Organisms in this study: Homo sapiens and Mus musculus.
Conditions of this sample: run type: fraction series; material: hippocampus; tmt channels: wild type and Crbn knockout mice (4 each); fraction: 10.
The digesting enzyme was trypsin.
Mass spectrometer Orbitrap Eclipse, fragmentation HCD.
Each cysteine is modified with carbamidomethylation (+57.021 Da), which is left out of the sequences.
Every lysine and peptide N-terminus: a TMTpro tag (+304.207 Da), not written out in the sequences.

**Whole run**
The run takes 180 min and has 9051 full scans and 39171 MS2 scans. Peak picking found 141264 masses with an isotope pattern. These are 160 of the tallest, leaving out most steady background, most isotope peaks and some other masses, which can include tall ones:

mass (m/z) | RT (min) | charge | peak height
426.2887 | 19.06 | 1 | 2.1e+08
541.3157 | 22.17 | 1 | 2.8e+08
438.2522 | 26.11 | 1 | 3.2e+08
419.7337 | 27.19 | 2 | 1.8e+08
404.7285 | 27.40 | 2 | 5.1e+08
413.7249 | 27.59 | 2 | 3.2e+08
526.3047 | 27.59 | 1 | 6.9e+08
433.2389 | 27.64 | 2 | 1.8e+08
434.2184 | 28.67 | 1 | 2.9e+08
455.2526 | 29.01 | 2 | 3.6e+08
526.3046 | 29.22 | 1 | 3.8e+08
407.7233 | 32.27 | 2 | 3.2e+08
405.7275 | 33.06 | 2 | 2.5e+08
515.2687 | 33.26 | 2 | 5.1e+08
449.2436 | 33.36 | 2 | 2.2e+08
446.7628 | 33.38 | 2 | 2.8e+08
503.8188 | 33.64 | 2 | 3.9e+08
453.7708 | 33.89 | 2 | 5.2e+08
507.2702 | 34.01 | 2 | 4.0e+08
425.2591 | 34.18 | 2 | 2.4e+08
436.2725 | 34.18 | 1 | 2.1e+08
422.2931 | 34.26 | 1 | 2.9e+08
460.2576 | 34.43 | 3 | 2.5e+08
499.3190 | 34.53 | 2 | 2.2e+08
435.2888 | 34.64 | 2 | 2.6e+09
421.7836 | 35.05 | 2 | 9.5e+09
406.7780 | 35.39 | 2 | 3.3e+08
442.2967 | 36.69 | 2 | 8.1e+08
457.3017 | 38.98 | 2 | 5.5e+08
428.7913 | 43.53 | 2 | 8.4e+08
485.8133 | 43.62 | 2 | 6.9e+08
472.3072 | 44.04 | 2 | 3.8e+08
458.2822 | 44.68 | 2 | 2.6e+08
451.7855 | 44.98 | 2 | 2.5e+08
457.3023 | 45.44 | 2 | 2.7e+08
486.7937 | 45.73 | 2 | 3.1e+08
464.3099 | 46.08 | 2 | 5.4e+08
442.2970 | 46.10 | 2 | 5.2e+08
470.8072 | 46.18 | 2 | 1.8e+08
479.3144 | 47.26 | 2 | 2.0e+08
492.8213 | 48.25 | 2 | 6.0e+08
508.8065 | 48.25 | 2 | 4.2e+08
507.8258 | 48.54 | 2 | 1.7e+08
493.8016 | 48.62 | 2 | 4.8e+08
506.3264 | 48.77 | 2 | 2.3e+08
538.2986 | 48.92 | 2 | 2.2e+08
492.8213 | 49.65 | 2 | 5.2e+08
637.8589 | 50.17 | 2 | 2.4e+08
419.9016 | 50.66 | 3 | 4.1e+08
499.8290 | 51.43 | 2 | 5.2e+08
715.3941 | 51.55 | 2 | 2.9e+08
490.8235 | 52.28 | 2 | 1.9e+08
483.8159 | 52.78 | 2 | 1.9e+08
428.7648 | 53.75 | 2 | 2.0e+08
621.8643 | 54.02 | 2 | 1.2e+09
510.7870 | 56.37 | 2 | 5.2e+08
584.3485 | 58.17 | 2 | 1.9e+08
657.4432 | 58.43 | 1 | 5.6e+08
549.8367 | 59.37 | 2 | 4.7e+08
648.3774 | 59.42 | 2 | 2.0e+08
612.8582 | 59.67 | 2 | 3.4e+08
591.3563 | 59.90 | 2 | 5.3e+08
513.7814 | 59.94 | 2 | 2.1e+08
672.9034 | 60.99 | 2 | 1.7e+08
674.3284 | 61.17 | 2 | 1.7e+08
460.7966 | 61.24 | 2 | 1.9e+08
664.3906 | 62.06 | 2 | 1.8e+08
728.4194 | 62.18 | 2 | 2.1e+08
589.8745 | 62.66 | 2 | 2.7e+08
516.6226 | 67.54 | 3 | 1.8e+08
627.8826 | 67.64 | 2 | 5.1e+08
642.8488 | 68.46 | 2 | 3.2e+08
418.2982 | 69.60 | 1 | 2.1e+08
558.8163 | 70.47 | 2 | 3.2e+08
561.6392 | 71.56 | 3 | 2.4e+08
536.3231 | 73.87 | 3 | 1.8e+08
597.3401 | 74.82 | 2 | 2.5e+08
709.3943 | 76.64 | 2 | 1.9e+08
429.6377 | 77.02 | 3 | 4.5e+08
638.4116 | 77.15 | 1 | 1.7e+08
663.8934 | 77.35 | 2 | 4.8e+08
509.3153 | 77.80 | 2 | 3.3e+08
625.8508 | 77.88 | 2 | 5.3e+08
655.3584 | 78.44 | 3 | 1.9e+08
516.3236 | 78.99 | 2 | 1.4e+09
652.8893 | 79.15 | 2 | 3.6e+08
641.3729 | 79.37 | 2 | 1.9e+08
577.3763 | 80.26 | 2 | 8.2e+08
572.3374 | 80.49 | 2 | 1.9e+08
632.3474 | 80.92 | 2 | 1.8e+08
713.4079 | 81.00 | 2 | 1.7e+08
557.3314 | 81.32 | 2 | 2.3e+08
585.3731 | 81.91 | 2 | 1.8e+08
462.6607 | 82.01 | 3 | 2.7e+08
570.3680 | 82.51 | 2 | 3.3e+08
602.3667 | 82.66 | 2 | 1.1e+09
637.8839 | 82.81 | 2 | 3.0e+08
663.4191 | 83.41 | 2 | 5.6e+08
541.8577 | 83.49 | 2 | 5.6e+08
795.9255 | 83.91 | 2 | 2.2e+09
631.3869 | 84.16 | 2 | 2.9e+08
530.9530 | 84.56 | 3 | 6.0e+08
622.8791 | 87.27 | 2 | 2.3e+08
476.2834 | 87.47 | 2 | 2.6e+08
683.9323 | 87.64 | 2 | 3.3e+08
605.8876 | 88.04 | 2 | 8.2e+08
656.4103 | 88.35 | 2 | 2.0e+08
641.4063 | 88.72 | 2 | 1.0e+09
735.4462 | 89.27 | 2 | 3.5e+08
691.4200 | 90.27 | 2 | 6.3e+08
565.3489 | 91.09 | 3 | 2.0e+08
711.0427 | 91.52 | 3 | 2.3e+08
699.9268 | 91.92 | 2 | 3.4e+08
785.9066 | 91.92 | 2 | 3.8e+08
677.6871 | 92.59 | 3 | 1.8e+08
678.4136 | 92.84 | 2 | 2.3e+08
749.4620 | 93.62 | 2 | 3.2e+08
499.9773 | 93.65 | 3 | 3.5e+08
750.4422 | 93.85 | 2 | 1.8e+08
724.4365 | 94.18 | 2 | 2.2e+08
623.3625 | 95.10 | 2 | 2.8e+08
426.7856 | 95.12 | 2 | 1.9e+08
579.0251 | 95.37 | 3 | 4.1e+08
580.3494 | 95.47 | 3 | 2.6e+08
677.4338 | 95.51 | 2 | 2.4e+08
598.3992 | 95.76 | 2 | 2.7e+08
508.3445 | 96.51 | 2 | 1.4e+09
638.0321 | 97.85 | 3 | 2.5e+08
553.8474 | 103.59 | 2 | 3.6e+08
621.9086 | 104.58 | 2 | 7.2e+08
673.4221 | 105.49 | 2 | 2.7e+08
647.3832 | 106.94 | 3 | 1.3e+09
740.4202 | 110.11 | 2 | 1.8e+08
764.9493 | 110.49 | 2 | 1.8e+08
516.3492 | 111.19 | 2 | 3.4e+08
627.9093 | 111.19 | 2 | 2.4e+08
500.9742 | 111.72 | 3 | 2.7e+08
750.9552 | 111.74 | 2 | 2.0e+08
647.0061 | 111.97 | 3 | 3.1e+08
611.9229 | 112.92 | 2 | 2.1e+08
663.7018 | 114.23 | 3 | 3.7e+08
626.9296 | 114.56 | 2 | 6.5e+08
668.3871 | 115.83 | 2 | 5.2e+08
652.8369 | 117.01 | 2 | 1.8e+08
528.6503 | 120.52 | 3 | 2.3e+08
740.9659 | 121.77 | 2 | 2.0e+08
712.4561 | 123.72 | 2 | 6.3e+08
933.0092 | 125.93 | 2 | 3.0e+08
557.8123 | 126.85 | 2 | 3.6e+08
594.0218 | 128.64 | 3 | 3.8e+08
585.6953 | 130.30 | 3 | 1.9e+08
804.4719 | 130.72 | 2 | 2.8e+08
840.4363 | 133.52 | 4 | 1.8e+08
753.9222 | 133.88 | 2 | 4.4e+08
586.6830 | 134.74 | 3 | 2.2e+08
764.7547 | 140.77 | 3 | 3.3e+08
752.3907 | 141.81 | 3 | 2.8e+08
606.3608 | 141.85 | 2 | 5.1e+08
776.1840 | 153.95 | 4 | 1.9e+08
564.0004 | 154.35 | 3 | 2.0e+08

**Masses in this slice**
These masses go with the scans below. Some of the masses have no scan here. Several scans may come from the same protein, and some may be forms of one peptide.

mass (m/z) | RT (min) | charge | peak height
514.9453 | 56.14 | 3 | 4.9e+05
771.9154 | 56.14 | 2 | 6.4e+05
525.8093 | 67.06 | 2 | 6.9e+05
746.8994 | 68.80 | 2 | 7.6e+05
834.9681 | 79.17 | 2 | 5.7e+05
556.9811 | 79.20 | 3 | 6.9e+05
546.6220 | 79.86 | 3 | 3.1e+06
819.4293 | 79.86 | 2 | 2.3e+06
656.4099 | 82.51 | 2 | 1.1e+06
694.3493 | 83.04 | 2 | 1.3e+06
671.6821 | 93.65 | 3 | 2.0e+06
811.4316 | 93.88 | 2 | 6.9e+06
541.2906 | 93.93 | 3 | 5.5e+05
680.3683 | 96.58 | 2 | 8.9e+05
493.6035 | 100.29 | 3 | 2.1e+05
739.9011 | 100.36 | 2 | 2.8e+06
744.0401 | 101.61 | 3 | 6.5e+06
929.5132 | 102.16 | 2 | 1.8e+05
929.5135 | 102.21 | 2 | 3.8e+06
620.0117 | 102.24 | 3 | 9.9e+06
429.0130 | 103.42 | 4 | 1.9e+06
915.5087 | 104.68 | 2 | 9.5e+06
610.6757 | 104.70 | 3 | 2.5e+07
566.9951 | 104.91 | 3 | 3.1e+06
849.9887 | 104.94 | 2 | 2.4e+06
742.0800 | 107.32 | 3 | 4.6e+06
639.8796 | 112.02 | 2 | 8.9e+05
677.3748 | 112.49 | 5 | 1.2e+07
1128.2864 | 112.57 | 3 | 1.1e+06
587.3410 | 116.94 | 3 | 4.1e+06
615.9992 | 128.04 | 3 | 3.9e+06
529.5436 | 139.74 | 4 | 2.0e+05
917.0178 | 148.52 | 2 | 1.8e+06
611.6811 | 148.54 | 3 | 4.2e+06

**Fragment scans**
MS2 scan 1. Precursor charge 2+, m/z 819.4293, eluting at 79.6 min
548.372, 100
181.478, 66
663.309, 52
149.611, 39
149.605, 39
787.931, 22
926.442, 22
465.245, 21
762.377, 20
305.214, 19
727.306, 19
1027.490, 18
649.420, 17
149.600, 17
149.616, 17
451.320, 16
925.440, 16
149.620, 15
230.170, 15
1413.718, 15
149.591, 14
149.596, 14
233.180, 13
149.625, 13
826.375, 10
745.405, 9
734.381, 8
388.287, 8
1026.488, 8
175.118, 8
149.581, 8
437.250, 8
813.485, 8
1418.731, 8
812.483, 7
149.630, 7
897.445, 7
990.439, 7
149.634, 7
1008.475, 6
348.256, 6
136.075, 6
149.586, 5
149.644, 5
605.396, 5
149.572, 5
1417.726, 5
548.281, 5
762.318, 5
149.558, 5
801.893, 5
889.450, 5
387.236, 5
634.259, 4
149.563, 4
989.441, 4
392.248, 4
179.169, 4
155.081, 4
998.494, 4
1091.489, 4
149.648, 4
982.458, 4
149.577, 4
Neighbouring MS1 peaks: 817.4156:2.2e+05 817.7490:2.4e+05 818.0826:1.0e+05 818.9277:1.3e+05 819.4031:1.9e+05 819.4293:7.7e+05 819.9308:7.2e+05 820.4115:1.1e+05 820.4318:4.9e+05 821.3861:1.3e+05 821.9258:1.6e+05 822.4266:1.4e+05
Proposed sequence: CM[Oxidation]DVYTPK (confidence 99%)
Fragment ions:
mz,ion
136.075,imm. Y
305.214,intact tag
437.250,a1
451.320,y1
465.245,b1
548.281,b2-CH4SO
548.372,y2
649.420,y3
663.309,b3-CH4SO
727.306,b3
762.377,b4-CH4SO
812.483,y4
826.375,b4
925.440,b5-CH4SO
989.441,b5
1026.488,b6-CH4SO

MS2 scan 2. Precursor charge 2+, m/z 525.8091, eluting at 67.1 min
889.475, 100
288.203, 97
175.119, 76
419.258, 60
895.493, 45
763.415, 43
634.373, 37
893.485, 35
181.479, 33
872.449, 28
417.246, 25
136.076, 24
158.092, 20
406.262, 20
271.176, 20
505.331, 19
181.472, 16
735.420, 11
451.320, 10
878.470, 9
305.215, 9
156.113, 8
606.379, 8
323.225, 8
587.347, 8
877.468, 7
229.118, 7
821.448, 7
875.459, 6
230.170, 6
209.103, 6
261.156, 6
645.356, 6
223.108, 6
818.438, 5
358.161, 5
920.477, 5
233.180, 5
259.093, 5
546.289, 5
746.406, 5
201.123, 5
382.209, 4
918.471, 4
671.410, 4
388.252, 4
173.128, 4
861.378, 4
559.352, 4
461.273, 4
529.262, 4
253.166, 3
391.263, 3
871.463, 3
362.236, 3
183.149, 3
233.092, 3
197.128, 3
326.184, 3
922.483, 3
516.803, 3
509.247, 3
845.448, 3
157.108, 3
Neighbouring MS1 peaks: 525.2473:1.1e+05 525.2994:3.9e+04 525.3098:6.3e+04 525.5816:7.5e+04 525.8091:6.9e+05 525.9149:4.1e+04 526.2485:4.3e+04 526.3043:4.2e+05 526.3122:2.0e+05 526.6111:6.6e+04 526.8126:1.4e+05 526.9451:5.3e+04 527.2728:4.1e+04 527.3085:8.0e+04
Proposed sequence: no peptide assigned

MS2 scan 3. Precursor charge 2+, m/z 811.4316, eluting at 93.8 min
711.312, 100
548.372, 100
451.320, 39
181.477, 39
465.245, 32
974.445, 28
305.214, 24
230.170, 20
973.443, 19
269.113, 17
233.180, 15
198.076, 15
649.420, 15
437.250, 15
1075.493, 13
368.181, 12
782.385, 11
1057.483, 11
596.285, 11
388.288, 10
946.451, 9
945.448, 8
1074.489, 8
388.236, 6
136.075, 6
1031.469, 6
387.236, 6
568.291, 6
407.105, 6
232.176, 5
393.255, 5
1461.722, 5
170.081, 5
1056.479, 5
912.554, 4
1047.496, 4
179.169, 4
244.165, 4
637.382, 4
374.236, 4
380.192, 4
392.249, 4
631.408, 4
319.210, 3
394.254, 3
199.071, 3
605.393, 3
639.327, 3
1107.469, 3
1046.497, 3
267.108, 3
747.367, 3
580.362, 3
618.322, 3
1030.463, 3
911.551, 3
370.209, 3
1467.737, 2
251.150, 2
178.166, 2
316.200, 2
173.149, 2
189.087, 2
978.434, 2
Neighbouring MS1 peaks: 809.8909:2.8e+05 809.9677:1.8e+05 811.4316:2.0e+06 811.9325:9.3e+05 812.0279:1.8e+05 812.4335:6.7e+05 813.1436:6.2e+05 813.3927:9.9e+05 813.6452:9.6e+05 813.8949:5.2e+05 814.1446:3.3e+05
Relative to scan 1, the neutral mass is about 16.00 Da lighter. The peaks in common include that scan's b1, y1, y2 and y3. Shifted by that mass: that scan's b3 to 711.312, b5 to 973.443.
Proposed sequence: CMDVYTPK (confidence 99%)
Fragment ions:
mz,ion
136.075,imm. Y
305.214,intact tag
437.250,a1
451.320,y1
465.245,b1
548.372,y2
568.291,a2
596.285,b2
631.408,y3-H2O
649.420,y3
711.312,b3
911.551,y5
945.448,a5
946.451,a5 isotope
973.443,b5
1046.497,a6
1056.479,b6-H2O
1074.489,b6

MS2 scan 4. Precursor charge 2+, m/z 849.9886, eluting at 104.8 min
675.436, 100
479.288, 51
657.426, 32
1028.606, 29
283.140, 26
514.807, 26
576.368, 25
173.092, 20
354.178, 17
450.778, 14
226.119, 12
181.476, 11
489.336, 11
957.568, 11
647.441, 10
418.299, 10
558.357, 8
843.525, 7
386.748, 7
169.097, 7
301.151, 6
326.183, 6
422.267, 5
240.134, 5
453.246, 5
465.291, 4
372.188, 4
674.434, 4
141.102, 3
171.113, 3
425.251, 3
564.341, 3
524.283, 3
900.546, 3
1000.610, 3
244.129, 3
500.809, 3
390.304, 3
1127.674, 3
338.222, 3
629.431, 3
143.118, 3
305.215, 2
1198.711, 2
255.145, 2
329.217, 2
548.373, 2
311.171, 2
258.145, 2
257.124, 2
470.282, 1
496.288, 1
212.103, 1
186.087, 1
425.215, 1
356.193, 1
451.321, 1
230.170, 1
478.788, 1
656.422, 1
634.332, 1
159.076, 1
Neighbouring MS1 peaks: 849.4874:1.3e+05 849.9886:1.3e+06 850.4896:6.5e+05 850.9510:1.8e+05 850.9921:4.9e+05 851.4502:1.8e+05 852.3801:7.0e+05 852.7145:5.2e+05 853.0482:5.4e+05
Proposed sequence: LASVPAGGAVAVSAAPG (confidence 99%)
Fragment ions:
mz,ion
141.102,internal PA-CO
143.118,internal AV-CO
159.076,internal AS
169.097,internal PA
171.113,internal AV
173.092,y2
186.087,internal AGG
226.119,y3-H2O
240.134,internal AAP
244.129,y3
257.124,internal AGGA
258.145,internal ASV
283.140,internal PAGG
305.215,intact tag
354.178,internal PAGGA
390.304,a1
418.299,b1
453.246,internal PAGGAV
489.336,b2
548.373,a3
558.357,b3-H2O
576.368,b3
647.441,a4
657.426,b4-H2O
675.436,b4
843.525,b6
900.546,b7
957.568,b8
1000.610,a9
1028.606,b9
1127.674,b10
1198.711,b11

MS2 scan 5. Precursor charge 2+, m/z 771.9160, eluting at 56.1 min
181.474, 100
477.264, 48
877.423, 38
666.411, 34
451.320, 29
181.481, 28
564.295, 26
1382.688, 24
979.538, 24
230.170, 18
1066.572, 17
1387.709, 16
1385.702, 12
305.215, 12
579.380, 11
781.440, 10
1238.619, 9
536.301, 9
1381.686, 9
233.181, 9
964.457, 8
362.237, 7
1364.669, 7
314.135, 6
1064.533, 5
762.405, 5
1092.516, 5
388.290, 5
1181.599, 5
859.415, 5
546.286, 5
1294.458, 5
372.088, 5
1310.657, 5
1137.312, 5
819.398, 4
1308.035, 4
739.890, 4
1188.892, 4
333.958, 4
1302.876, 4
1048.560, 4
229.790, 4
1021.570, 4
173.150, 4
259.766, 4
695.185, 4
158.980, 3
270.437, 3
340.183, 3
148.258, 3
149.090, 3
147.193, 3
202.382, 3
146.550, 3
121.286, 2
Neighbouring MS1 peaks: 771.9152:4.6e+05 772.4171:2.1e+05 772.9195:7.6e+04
Proposed sequence: GDSPTDSQK (confidence 99%)
Fragment ions:
mz,ion
305.215,intact tag
314.135,internal PTD
362.237,b1
451.320,y1
477.264,b2
536.301,a3
546.286,b3-H2O
564.295,b3
579.380,y2
666.411,y3
781.440,y4
859.415,b6-H2O
877.423,b6
964.457,b7
979.538,y6
1048.560,y7-H2O
1066.572,y7
1092.516,b8
1181.599,y8

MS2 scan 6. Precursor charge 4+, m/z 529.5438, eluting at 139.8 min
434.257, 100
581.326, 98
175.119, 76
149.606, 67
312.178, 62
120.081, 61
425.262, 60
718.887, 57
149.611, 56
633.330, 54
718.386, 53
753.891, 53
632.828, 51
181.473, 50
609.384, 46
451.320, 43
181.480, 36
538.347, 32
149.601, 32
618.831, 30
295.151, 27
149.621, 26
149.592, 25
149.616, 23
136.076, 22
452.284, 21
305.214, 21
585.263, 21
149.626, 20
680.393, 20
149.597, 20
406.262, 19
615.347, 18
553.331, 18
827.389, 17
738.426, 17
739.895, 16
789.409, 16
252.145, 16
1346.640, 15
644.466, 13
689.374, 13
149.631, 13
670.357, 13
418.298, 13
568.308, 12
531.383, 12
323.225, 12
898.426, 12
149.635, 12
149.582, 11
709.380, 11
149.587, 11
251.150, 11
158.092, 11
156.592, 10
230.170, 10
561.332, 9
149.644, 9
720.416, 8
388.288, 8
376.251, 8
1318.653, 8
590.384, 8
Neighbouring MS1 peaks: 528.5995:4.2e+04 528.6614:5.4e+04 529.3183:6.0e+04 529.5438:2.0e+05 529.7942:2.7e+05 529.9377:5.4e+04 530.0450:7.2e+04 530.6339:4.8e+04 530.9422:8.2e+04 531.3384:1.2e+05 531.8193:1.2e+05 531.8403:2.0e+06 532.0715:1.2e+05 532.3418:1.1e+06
Proposed sequence: EFVPSRDEIEALIHR (confidence 99%)
Fragment ions:
mz,ion
120.081,imm. F
156.592,y2^2+
158.092,y1-NH3
175.119,y1
251.150,internal IH
295.151,y2-NH3
305.214,intact tag
312.178,y2
406.262,a1
425.262,y3
434.257,b1
538.347,y4
553.331,a2
568.308,b7^2+
581.326,b2
585.263,internal PSRDE
609.384,y5
632.828,b8^2+
633.330,b8^2+ isotope
680.393,b3
689.374,b9^2+
709.380,y12-H2O^2+
718.386,y12^2+
718.887,y12^2+ isotope
720.416,y6-H2O
738.426,y6
753.891,b10^2+
789.409,b11^2+

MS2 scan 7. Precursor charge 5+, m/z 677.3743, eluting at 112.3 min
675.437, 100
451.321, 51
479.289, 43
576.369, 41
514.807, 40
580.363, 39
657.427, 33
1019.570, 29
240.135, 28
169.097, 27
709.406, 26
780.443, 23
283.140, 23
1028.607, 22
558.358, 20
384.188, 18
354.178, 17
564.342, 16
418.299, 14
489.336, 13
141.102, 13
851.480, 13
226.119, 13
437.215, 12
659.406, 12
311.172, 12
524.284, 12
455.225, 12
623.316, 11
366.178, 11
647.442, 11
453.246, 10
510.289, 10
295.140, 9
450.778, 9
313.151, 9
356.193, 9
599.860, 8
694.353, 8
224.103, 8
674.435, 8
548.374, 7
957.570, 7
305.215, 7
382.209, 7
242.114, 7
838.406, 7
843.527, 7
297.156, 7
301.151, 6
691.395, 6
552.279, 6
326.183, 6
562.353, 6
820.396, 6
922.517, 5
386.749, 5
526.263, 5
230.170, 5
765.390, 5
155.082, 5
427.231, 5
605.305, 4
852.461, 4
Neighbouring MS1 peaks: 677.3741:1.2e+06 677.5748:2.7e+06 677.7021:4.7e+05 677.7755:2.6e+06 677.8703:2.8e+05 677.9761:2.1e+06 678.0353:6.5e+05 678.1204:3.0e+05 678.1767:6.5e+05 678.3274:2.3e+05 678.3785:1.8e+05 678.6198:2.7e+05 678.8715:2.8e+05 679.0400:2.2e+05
Relative to scan 4, this peptide measures about 1683.87 Da heavier. Shared peaks include scan 4's b1, b2, b3, b4, b6, b8 and b9.
Proposed sequence: LASVPAGGAVAVSAAPGSAAPAAGSAPAAAEEK (confidence 90%)
Fragment ions:
mz,ion
141.102,internal PA-CO
155.082,internal PG
169.097,internal PA
224.103,internal PGS-H2O
226.119,internal PAG
240.135,internal AAP
242.114,internal PGS
283.140,internal PAGG
297.156,internal AAPG
305.215,intact tag
311.172,internal AAPA
313.151,internal APGS
354.178,internal PAGGA
382.209,y4-NH3^2+
384.188,internal PGSAA
418.299,b1
451.321,y1
453.246,y6-NH3^2+
455.225,internal PAAGSA
489.336,b2
510.289,y7^2+
548.374,a3
558.358,b3-H2O
562.353,y2-H2O
576.369,b3
580.363,y2
647.442,a4
657.427,b4-H2O
675.437,b4
691.395,y3-H2O
709.406,y3
780.443,y4
843.527,b6
851.480,y5
922.517,y6
957.570,b8
1019.570,y7
1028.607,b9

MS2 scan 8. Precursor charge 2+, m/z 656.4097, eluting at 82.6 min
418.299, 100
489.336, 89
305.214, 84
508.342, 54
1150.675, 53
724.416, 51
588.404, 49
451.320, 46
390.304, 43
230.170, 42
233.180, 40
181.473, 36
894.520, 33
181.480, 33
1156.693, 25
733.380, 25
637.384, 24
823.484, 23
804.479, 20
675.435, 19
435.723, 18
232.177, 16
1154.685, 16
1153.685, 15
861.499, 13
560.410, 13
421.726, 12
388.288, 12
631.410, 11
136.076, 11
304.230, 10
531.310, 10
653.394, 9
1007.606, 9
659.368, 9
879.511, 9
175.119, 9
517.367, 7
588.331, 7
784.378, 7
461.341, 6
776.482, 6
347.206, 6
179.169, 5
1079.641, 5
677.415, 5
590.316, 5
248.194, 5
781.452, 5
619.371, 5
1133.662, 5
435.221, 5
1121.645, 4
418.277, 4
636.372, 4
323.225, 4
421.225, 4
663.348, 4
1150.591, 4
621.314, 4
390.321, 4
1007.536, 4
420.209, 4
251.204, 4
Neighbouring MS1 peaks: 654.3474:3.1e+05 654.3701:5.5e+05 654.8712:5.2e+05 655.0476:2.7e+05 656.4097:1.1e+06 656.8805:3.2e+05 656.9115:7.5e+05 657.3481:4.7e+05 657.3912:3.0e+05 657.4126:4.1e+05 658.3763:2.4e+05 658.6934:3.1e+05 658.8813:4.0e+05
Proposed sequence: LAVSEGK (confidence 99%)
Fragment ions:
mz,ion
305.214,intact tag
390.304,a1
418.299,b1
451.320,y1
461.341,a2
489.336,b2
508.342,y2
560.410,a3
588.404,b3
619.371,y3-H2O
637.384,y3
675.435,b4
724.416,y4
776.482,a5
804.479,b5
823.484,y5
861.499,b6
894.520,y6

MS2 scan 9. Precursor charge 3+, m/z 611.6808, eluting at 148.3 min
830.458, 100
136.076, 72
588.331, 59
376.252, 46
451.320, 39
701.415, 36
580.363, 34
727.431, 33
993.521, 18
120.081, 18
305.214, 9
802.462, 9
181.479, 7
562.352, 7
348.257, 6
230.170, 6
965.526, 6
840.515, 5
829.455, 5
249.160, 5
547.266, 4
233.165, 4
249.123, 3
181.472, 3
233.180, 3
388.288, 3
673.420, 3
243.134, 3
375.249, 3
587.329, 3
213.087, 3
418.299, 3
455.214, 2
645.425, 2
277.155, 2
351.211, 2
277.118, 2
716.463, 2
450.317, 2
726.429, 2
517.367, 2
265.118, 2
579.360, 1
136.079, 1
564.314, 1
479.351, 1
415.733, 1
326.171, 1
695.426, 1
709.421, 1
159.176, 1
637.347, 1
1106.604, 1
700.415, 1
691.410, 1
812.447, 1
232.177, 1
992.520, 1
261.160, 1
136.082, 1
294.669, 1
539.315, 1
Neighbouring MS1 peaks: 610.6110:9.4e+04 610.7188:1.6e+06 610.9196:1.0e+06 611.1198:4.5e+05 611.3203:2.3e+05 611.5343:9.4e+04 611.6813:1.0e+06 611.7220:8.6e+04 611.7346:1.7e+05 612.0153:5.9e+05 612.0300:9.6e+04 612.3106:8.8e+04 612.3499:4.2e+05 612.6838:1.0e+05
Proposed sequence: APDLEYLFEK (confidence 99%)
Fragment ions:
mz,ion
120.081,imm. F
136.076,imm. Y
213.087,internal PD
233.165,internal LF-CO
243.134,internal LE
249.123,internal FE-CO
249.160,internal YL-CO
261.160,internal LF
277.118,internal FE
277.155,internal YL
305.214,intact tag
326.171,internal PDL
348.257,a1
376.252,b1
451.320,y1
455.214,internal PDLE
562.352,y2-H2O
580.363,y2
588.331,b3
673.420,a4
701.415,b4
709.421,y3-H2O
727.431,y3
802.462,a5
812.447,b5-H2O
830.458,b5
840.515,y4
965.526,a6
993.521,b6
1106.604,b7

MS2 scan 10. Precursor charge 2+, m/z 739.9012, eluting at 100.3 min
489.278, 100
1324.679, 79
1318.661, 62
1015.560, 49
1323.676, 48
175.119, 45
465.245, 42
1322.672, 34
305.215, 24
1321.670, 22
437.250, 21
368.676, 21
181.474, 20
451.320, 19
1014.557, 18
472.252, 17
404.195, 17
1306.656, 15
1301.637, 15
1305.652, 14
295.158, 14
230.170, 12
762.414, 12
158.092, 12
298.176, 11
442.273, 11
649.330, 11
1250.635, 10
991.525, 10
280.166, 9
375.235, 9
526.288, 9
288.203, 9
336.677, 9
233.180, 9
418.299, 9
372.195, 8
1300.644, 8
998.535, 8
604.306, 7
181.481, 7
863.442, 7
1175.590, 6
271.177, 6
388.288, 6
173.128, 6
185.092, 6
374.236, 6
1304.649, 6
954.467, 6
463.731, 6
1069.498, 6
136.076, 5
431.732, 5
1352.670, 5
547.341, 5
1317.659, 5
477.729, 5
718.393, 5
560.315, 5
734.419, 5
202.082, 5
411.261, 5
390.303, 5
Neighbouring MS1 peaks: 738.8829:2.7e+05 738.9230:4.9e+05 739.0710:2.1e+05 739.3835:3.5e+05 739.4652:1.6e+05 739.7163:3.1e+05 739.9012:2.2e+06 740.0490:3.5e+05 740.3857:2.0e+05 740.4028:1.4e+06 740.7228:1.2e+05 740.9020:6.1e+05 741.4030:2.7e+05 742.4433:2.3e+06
Proposed sequence: CPSLLDNSLR (confidence 99%)
Fragment ions:
mz,ion
158.092,y1-NH3
175.119,y1
271.177,y2-NH3
280.166,internal PSL-H2O
288.203,y2
298.176,internal PSL
305.215,intact tag
375.235,y3
411.261,internal PSLL
437.250,a1
465.245,b1
472.252,y4-NH3
489.278,y4
526.288,internal PSLLD
604.306,y5
649.330,b3
734.419,a4
762.414,b4
1014.557,y9

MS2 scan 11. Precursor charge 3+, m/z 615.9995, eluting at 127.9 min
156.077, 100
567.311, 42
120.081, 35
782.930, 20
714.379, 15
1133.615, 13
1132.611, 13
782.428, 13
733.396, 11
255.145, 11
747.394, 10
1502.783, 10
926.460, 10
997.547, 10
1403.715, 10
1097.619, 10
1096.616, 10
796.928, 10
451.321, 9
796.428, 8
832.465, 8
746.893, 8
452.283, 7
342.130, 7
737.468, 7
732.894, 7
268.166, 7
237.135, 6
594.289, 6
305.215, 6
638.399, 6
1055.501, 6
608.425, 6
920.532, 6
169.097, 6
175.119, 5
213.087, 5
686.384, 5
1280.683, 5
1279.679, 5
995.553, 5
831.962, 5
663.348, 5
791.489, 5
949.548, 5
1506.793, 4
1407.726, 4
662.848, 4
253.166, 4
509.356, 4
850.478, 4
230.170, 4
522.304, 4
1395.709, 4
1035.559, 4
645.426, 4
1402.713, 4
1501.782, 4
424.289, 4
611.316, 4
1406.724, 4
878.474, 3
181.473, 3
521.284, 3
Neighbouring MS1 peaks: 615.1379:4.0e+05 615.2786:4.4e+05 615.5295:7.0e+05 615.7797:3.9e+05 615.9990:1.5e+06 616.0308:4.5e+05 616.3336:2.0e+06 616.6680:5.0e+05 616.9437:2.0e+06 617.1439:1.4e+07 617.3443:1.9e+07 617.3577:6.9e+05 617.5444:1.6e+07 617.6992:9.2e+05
Proposed sequence: FDFPDELRPAVVH (confidence 99%)
Fragment ions:
mz,ion
120.081,imm. F
156.077,y1
169.097,internal PA
213.087,internal PD
237.135,y2-H2O
255.145,y2
268.166,internal PAV
305.215,intact tag
342.130,internal PDE
424.289,a1
452.283,b1
522.304,y5
567.311,b2
611.316,internal PDELR
662.848,b8^2+
663.348,b8^2+ isotope
686.384,a3
714.379,b3
746.893,b10^2+
747.394,b10^2+ isotope
791.489,y7
796.428,b11^2+
796.928,b11^2+ isotope
920.532,y8
926.460,b5
1035.559,y9
1055.501,b6
1132.611,y10
1133.615,y10 isotope
1279.679,y11
1280.683,y11 isotope

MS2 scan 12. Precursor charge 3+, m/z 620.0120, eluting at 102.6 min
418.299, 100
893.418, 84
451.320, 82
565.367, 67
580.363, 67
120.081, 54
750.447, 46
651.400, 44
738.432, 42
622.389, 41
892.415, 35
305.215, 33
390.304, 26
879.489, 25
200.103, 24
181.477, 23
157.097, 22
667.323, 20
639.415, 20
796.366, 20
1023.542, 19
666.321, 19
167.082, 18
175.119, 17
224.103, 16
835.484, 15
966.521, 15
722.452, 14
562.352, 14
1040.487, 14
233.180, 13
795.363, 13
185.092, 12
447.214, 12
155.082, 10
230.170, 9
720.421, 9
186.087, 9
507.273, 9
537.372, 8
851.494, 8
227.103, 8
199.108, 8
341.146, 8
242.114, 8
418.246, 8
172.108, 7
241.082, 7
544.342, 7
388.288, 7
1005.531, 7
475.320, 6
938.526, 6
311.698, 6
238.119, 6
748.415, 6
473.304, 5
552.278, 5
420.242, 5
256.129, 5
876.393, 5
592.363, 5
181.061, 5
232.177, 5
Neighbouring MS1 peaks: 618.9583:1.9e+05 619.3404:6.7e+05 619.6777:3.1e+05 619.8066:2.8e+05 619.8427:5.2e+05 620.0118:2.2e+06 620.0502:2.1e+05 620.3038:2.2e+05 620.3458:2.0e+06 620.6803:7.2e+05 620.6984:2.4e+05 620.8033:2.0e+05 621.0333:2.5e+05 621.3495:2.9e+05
Proposed sequence: LFGQESGPSAEK (confidence 99%)
Fragment ions:
mz,ion
120.081,imm. F
155.082,internal GP
157.097,internal PS-CO
167.082,internal PS-H2O
185.092,internal PS
186.087,internal GQ
224.103,internal SGP-H2O
238.119,internal PSA-H2O
242.114,internal SGP
256.129,internal PSA
305.215,intact tag
390.304,a1
418.246,y5^2+
418.299,b1
451.320,y1
537.372,a2
562.352,y2-H2O
565.367,b2
580.363,y2
622.389,b3
651.400,y3
720.421,y4-H2O
722.452,a4
738.432,y4
750.447,b4
835.484,y5
851.494,a5
879.489,b5
938.526,a6
966.521,b6
1005.531,b7-H2O
1023.542,b7

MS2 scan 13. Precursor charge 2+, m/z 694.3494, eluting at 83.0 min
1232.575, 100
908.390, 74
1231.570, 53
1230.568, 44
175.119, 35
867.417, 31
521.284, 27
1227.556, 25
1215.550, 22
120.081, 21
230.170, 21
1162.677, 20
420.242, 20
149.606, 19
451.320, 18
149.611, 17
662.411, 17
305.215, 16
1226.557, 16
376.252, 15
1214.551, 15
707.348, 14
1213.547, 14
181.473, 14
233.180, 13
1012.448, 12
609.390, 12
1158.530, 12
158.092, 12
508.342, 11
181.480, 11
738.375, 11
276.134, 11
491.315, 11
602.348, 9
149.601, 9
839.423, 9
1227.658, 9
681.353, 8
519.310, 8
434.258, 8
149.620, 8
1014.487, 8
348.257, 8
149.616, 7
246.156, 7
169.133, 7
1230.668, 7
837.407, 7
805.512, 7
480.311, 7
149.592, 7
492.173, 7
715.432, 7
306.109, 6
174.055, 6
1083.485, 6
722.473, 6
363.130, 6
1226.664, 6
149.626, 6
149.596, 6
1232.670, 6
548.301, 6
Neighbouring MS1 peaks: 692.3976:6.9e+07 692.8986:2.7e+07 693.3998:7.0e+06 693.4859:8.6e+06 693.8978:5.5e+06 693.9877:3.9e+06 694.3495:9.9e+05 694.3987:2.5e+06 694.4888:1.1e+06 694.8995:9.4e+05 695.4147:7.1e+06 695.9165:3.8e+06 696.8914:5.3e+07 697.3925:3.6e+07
Proposed sequence: ASW[Dioxidation]GEFQAR (confidence 90%)
Fragment ions:
mz,ion
120.081,imm. F
158.092,y1-NH3
175.119,y1
246.156,y2
305.215,intact tag
348.257,a1
363.130,internal SW[Dioxidation]G
376.252,b1
492.173,internal SW[Dioxidation]GE
521.284,y4
681.353,b3
707.348,y6
738.375,b4
839.423,a5
867.417,b5
908.390,y7-NH3
1012.448,y8
1014.487,b6

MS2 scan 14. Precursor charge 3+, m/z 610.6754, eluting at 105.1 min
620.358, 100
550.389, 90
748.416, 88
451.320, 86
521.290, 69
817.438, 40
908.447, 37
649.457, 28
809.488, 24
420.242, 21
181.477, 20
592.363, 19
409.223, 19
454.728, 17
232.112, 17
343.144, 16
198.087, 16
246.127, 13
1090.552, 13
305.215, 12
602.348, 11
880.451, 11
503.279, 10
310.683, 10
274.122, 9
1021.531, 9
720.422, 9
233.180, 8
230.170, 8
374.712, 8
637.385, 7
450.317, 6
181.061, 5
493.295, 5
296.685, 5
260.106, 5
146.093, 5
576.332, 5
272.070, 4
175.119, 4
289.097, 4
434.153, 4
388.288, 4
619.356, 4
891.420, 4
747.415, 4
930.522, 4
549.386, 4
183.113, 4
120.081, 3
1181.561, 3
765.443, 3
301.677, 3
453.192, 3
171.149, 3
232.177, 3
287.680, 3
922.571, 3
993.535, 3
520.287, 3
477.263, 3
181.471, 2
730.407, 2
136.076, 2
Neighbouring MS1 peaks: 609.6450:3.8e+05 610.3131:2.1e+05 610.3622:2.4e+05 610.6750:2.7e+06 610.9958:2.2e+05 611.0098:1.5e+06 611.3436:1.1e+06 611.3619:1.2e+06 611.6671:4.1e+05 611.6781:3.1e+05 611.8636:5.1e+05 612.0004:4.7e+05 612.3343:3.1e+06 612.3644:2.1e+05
Proposed sequence: DTVQCLCVVK (confidence 99%)
Fragment ions:
mz,ion
232.112,internal CV-CO
246.127,internal CL-CO
260.106,internal CV
274.122,internal CL
289.097,internal QC
305.215,intact tag
420.242,b1
434.153,internal CLC
451.320,y1
493.295,a2
503.279,b2-H2O
521.290,b2
550.389,y2
592.363,a3
602.348,b3-H2O
620.358,b3
649.457,y3
720.422,a4
730.407,b4-H2O
748.416,b4
809.488,y4
880.451,a5
891.420,b5-NH3
908.447,b5
922.571,y5
993.535,a6
1021.531,b6
1181.561,b7

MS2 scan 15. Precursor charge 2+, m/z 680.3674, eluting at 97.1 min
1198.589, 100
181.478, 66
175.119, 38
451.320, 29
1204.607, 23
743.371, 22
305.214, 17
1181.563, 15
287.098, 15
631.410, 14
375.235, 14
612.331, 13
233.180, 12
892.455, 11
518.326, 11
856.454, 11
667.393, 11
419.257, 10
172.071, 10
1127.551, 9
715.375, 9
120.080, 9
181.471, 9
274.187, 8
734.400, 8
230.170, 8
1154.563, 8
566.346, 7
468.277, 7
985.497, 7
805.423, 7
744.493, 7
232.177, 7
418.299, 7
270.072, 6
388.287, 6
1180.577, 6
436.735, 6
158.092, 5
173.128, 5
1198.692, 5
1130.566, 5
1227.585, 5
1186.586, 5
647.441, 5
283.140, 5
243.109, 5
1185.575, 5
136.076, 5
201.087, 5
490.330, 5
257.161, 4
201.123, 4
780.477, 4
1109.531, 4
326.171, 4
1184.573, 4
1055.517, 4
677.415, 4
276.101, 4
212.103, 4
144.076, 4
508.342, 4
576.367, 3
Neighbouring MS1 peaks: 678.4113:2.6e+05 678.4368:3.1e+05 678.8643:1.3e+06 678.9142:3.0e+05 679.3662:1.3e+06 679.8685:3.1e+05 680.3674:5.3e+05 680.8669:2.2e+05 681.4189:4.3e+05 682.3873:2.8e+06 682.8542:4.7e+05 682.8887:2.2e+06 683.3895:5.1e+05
Proposed sequence: YSGMLETVR (confidence 99%)
Fragment ions:
mz,ion
136.076,imm. Y
158.092,y1-NH3
175.119,y1
257.161,y2-NH3
274.187,y2
276.101,internal SGM
305.214,intact tag
375.235,y3
468.277,b1
612.331,b3
715.375,a4
743.371,b4
805.423,y7
856.454,b5
892.455,y8
985.497,b6

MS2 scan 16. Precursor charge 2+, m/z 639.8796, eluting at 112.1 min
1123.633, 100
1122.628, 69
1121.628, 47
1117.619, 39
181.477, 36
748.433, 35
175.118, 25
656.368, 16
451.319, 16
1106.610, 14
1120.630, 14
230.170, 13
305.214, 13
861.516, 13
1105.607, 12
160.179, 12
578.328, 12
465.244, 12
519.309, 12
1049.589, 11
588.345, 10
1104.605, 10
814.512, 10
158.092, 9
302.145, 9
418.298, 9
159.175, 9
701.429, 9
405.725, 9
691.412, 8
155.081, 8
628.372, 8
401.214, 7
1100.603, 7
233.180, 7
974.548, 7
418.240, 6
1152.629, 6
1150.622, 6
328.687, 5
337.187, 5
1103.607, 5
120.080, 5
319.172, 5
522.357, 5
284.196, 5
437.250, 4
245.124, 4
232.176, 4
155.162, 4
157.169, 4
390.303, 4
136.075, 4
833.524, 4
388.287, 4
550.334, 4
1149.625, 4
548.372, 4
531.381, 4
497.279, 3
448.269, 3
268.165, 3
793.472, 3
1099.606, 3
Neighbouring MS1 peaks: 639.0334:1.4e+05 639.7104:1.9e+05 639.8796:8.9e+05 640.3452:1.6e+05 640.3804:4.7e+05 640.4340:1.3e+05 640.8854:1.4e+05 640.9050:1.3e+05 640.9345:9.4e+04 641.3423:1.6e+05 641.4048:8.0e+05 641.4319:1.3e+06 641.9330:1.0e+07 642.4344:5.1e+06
Proposed sequence: CLLGIVGSR (confidence 99%)
Fragment ions:
mz,ion
158.092,y1-NH3
175.118,y1
245.124,y2-NH3
284.196,internal LLG
302.145,y3-NH3
305.214,intact tag
319.172,y3
401.214,y4-NH3
418.240,y4
437.250,a1
465.244,b1
550.334,a2
578.328,b2
588.345,y6
691.412,b3
701.429,y7
748.433,b4
814.512,y8
833.524,a5
861.516,b5

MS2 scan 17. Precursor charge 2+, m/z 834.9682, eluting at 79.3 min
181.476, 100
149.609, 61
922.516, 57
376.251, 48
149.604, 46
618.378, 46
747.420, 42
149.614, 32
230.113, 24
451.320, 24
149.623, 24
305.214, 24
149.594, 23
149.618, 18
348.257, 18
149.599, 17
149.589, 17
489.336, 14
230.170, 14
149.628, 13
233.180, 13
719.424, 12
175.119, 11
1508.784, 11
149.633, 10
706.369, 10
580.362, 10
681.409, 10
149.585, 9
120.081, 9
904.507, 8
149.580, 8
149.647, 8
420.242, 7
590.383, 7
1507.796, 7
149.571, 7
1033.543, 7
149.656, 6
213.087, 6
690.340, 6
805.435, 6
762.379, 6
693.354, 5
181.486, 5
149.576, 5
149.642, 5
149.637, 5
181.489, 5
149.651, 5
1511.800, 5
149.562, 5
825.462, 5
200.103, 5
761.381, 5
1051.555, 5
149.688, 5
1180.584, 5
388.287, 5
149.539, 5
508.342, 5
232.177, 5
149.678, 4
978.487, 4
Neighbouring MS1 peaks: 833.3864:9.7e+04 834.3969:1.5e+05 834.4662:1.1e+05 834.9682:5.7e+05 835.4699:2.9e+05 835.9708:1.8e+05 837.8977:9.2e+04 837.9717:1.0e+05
Proposed sequence: ALEEPGSTEK (confidence 99%)
Fragment ions:
mz,ion
305.214,intact tag
348.257,a1
376.251,b1
451.320,y1
489.336,b2
580.362,y2
590.383,a3
618.378,b3
681.409,y3
719.424,a4
747.420,b4
825.462,y5
904.507,y6-H2O
922.516,y6
1033.543,y7-H2O
1051.555,y7

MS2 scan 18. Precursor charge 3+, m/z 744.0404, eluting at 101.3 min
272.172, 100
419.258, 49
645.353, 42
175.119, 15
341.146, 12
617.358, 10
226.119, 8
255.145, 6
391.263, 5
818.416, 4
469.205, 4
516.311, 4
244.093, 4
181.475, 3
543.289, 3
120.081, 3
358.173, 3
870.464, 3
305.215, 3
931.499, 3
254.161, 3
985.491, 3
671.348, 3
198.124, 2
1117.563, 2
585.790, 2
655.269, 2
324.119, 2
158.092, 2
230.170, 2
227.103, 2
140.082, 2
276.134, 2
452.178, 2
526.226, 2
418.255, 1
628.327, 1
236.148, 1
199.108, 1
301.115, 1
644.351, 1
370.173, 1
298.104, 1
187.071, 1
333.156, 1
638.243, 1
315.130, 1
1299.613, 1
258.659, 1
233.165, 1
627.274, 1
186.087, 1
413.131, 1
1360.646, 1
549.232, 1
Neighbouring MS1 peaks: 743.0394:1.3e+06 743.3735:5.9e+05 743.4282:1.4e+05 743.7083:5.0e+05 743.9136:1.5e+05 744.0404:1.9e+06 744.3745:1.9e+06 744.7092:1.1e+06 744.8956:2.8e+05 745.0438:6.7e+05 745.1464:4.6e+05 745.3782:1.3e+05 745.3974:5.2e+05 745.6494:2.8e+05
Proposed sequence: NPEPQDQGELFQGVDPR (confidence 99%)
Fragment ions:
mz,ion
120.081,imm. F
158.092,y1-NH3
175.119,y1
186.087,internal QG
187.071,internal GE
198.124,internal PQ-CO
199.108,internal PE-CO
226.119,internal PQ
227.103,internal PE
244.093,internal QD
254.161,y2-H2O
255.145,y2-NH3
272.172,y2
276.134,internal FQ
301.115,internal DQG
305.215,intact tag
315.130,internal QGE
333.156,internal FQG
341.146,internal PQD
370.173,y3-NH3
391.263,a1
419.258,b1
469.205,internal PQDQ
516.311,b2
526.226,internal PQDQG
543.289,y5
617.358,a3
628.327,b3-NH3
645.353,b3
655.269,internal PQDQGE
671.348,y6
818.416,y7
870.464,b5
931.499,y8
985.491,b6
1117.563,y10
1299.613,b9
1360.646,y12

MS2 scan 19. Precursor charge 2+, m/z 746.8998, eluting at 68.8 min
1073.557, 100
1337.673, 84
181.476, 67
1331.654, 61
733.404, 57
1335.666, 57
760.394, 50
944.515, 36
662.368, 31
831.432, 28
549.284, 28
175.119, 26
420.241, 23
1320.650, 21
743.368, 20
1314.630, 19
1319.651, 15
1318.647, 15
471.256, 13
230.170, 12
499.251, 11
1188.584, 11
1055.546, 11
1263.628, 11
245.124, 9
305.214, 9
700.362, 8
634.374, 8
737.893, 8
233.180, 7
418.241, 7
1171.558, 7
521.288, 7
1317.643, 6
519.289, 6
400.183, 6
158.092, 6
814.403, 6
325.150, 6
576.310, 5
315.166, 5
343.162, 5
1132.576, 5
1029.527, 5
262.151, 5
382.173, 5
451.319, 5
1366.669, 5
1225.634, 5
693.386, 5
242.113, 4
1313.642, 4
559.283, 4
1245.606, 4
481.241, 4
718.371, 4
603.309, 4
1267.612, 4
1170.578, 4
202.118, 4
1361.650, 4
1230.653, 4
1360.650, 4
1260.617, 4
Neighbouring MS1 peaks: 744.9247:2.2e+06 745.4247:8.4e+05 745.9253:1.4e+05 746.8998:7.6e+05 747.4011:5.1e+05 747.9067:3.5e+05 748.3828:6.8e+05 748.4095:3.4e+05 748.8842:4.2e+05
Proposed sequence: DELAPSGTGVSR (confidence 99%)
Fragment ions:
mz,ion
158.092,y1-NH3
175.119,y1
242.113,internal PSG
245.124,y2-NH3
262.151,y2
305.214,intact tag
315.166,internal GTGV
343.162,internal PSGT
400.183,internal PSGTG
418.241,y4
420.241,b1
499.251,internal PSGTGV
519.289,y5
521.288,a2
549.284,b2
559.283,y6-NH3
576.310,y6
634.374,a3
662.368,b3
733.404,b4
737.893,parent-H2O^2+
743.368,y8-NH3
760.394,y8
814.403,y9-NH3
831.432,y9
944.515,y10
1055.546,y11-H2O
1073.557,y11
1132.576,b9

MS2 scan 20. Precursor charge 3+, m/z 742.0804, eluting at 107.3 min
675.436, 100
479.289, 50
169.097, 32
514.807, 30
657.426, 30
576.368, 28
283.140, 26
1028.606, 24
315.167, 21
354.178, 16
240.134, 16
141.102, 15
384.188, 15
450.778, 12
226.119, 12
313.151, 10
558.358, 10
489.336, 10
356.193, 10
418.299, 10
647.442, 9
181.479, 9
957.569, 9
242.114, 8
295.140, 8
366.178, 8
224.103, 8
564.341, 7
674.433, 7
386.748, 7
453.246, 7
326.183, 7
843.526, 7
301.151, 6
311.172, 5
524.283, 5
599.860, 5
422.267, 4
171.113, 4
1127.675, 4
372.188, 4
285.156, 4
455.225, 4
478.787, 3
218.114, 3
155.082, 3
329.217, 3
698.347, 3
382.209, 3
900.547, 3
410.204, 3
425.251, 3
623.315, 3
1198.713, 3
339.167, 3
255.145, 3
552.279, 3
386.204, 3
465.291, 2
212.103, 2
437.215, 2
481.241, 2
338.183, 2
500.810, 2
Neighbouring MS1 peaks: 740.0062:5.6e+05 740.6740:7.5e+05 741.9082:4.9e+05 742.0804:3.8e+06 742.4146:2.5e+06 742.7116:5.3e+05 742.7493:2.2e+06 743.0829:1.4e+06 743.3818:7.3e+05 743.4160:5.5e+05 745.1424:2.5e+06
Compared with scan 4, the neutral mass is about 525.26 Da heavier. Shared peaks include that scan's b3, b4, b6, b7, b8, b9, b10 and b11. Moved by the same mass: that scan's y2 to 698.347 (y9 here).
Proposed sequence: LASVPAGGAVAVSAAPGSAAPAAG (confidence 99%)
Fragment ions:
mz,ion
218.114,y3
224.103,internal PGS-H2O
226.119,internal PAG
240.134,internal AAP
242.114,internal PGS
283.140,internal PAGG
285.156,internal GGAV
311.172,internal AAPA
313.151,internal APGS
315.167,y4
354.178,internal PAGGA
384.188,internal PGSAA
386.204,y5
418.299,b1
453.246,internal PAGGAV
481.241,internal PGSAAP
489.336,b2
558.358,b3-H2O
576.368,b3
647.442,a4
657.426,b4-H2O
675.436,b4
698.347,y9
843.526,b6
900.547,b7
957.569,b8
1028.606,b9
1127.675,b10
1198.713,b11

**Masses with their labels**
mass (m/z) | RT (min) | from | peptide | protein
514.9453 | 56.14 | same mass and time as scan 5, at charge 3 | GDSPTDSQK | Sdhaf2
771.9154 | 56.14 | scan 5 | GDSPTDSQK | Sdhaf2
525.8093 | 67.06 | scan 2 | unlabelled | -
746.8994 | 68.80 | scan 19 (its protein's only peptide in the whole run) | DELAPSGTGVSR | Aplp1 (rests on one peptide)
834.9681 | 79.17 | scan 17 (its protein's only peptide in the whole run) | ALEEPGSTEK | Scaf11 (rests on one peptide)
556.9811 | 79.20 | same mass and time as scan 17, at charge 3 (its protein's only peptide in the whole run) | ALEEPGSTEK | Scaf11 (rests on one peptide)
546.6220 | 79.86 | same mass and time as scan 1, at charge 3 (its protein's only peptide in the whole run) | CM[Oxidation]DVYTPK | Csnk2b (rests on one peptide)
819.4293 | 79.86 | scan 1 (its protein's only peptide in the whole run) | CM[Oxidation]DVYTPK | Csnk2b (rests on one peptide)
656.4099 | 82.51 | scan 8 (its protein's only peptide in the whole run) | LAVSEGK | Itgb1bp1 (rests on one peptide)
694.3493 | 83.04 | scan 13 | ASW[Dioxidation]GEFQAR | Vgf
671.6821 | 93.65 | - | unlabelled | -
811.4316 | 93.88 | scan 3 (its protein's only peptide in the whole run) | CMDVYTPK | Csnk2b (rests on one peptide)
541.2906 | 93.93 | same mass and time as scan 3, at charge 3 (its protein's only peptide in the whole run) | CMDVYTPK | Csnk2b (rests on one peptide)
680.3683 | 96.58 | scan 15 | YSGMLETVR | Myo10
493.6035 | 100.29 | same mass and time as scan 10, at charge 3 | CPSLLDNSLR | Usp11
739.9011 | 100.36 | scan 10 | CPSLLDNSLR | Usp11
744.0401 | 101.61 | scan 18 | NPEPQDQGELFQGVDPR | Vgf
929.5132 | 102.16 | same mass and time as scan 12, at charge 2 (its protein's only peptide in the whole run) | LFGQESGPSAEK | Fundc2 (rests on one peptide)
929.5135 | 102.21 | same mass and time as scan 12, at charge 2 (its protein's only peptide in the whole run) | LFGQESGPSAEK | Fundc2 (rests on one peptide)
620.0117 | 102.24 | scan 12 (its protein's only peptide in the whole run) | LFGQESGPSAEK | Fundc2 (rests on one peptide)
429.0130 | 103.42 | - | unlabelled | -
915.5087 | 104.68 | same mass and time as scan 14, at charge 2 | DTVQCLCVVK | Mag
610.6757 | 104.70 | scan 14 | DTVQCLCVVK | Mag
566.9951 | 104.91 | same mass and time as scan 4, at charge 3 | LASVPAGGAVAVSAAPG | Rplp2
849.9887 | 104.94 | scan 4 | LASVPAGGAVAVSAAPG | Rplp2
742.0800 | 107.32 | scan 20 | LASVPAGGAVAVSAAPGSAAPAAG | Rplp2
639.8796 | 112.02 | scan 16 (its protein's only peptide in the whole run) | CLLGIVGSR | Sh3rf1 (rests on one peptide)
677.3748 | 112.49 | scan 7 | LASVPAGGAVAVSAAPGSAAPAAGSAPAAAEEK | Rplp2
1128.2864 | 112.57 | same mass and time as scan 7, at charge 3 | LASVPAGGAVAVSAAPGSAAPAAGSAPAAAEEK | Rplp2
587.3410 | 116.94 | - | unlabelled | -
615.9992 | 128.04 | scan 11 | FDFPDELRPAVVH | Mag
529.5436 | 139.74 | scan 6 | EFVPSRDEIEALIHR | Myo10
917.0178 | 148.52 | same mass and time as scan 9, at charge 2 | APDLEYLFEK | Sdhaf2
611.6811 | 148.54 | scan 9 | APDLEYLFEK | Sdhaf2

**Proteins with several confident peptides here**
- Scans 4, 7 and 20: 3 peptides of Large ribosomal subunit protein P2 (Rplp2, P99027). These scans cover residues 62-94 of its 115 residues.
- Scans 5 and 9: 2 peptides of Succinate dehydrogenase assembly factor 2, mitochondrial (Sdhaf2, Q8C6I2). These scans cover residues 35-43 and 153-162 of its 164 residues.
- Scans 6 and 15: 2 peptides of Unconventional myosin-X (Myo10, F8VQB6). These scans cover residues 659-667 and 1687-1701 of its 2062 residues.
- Scans 11 and 14: 2 peptides of Myelin-associated glycoprotein (Mag, P20917). These scans cover residues 44-56 and 426-435 of its 627 residues.
- Scans 13 and 18: 2 peptides of Neurosecretory protein VGF (Vgf, Q0VGU4). These scans cover residues 65-81 and 211-219 of its 617 residues.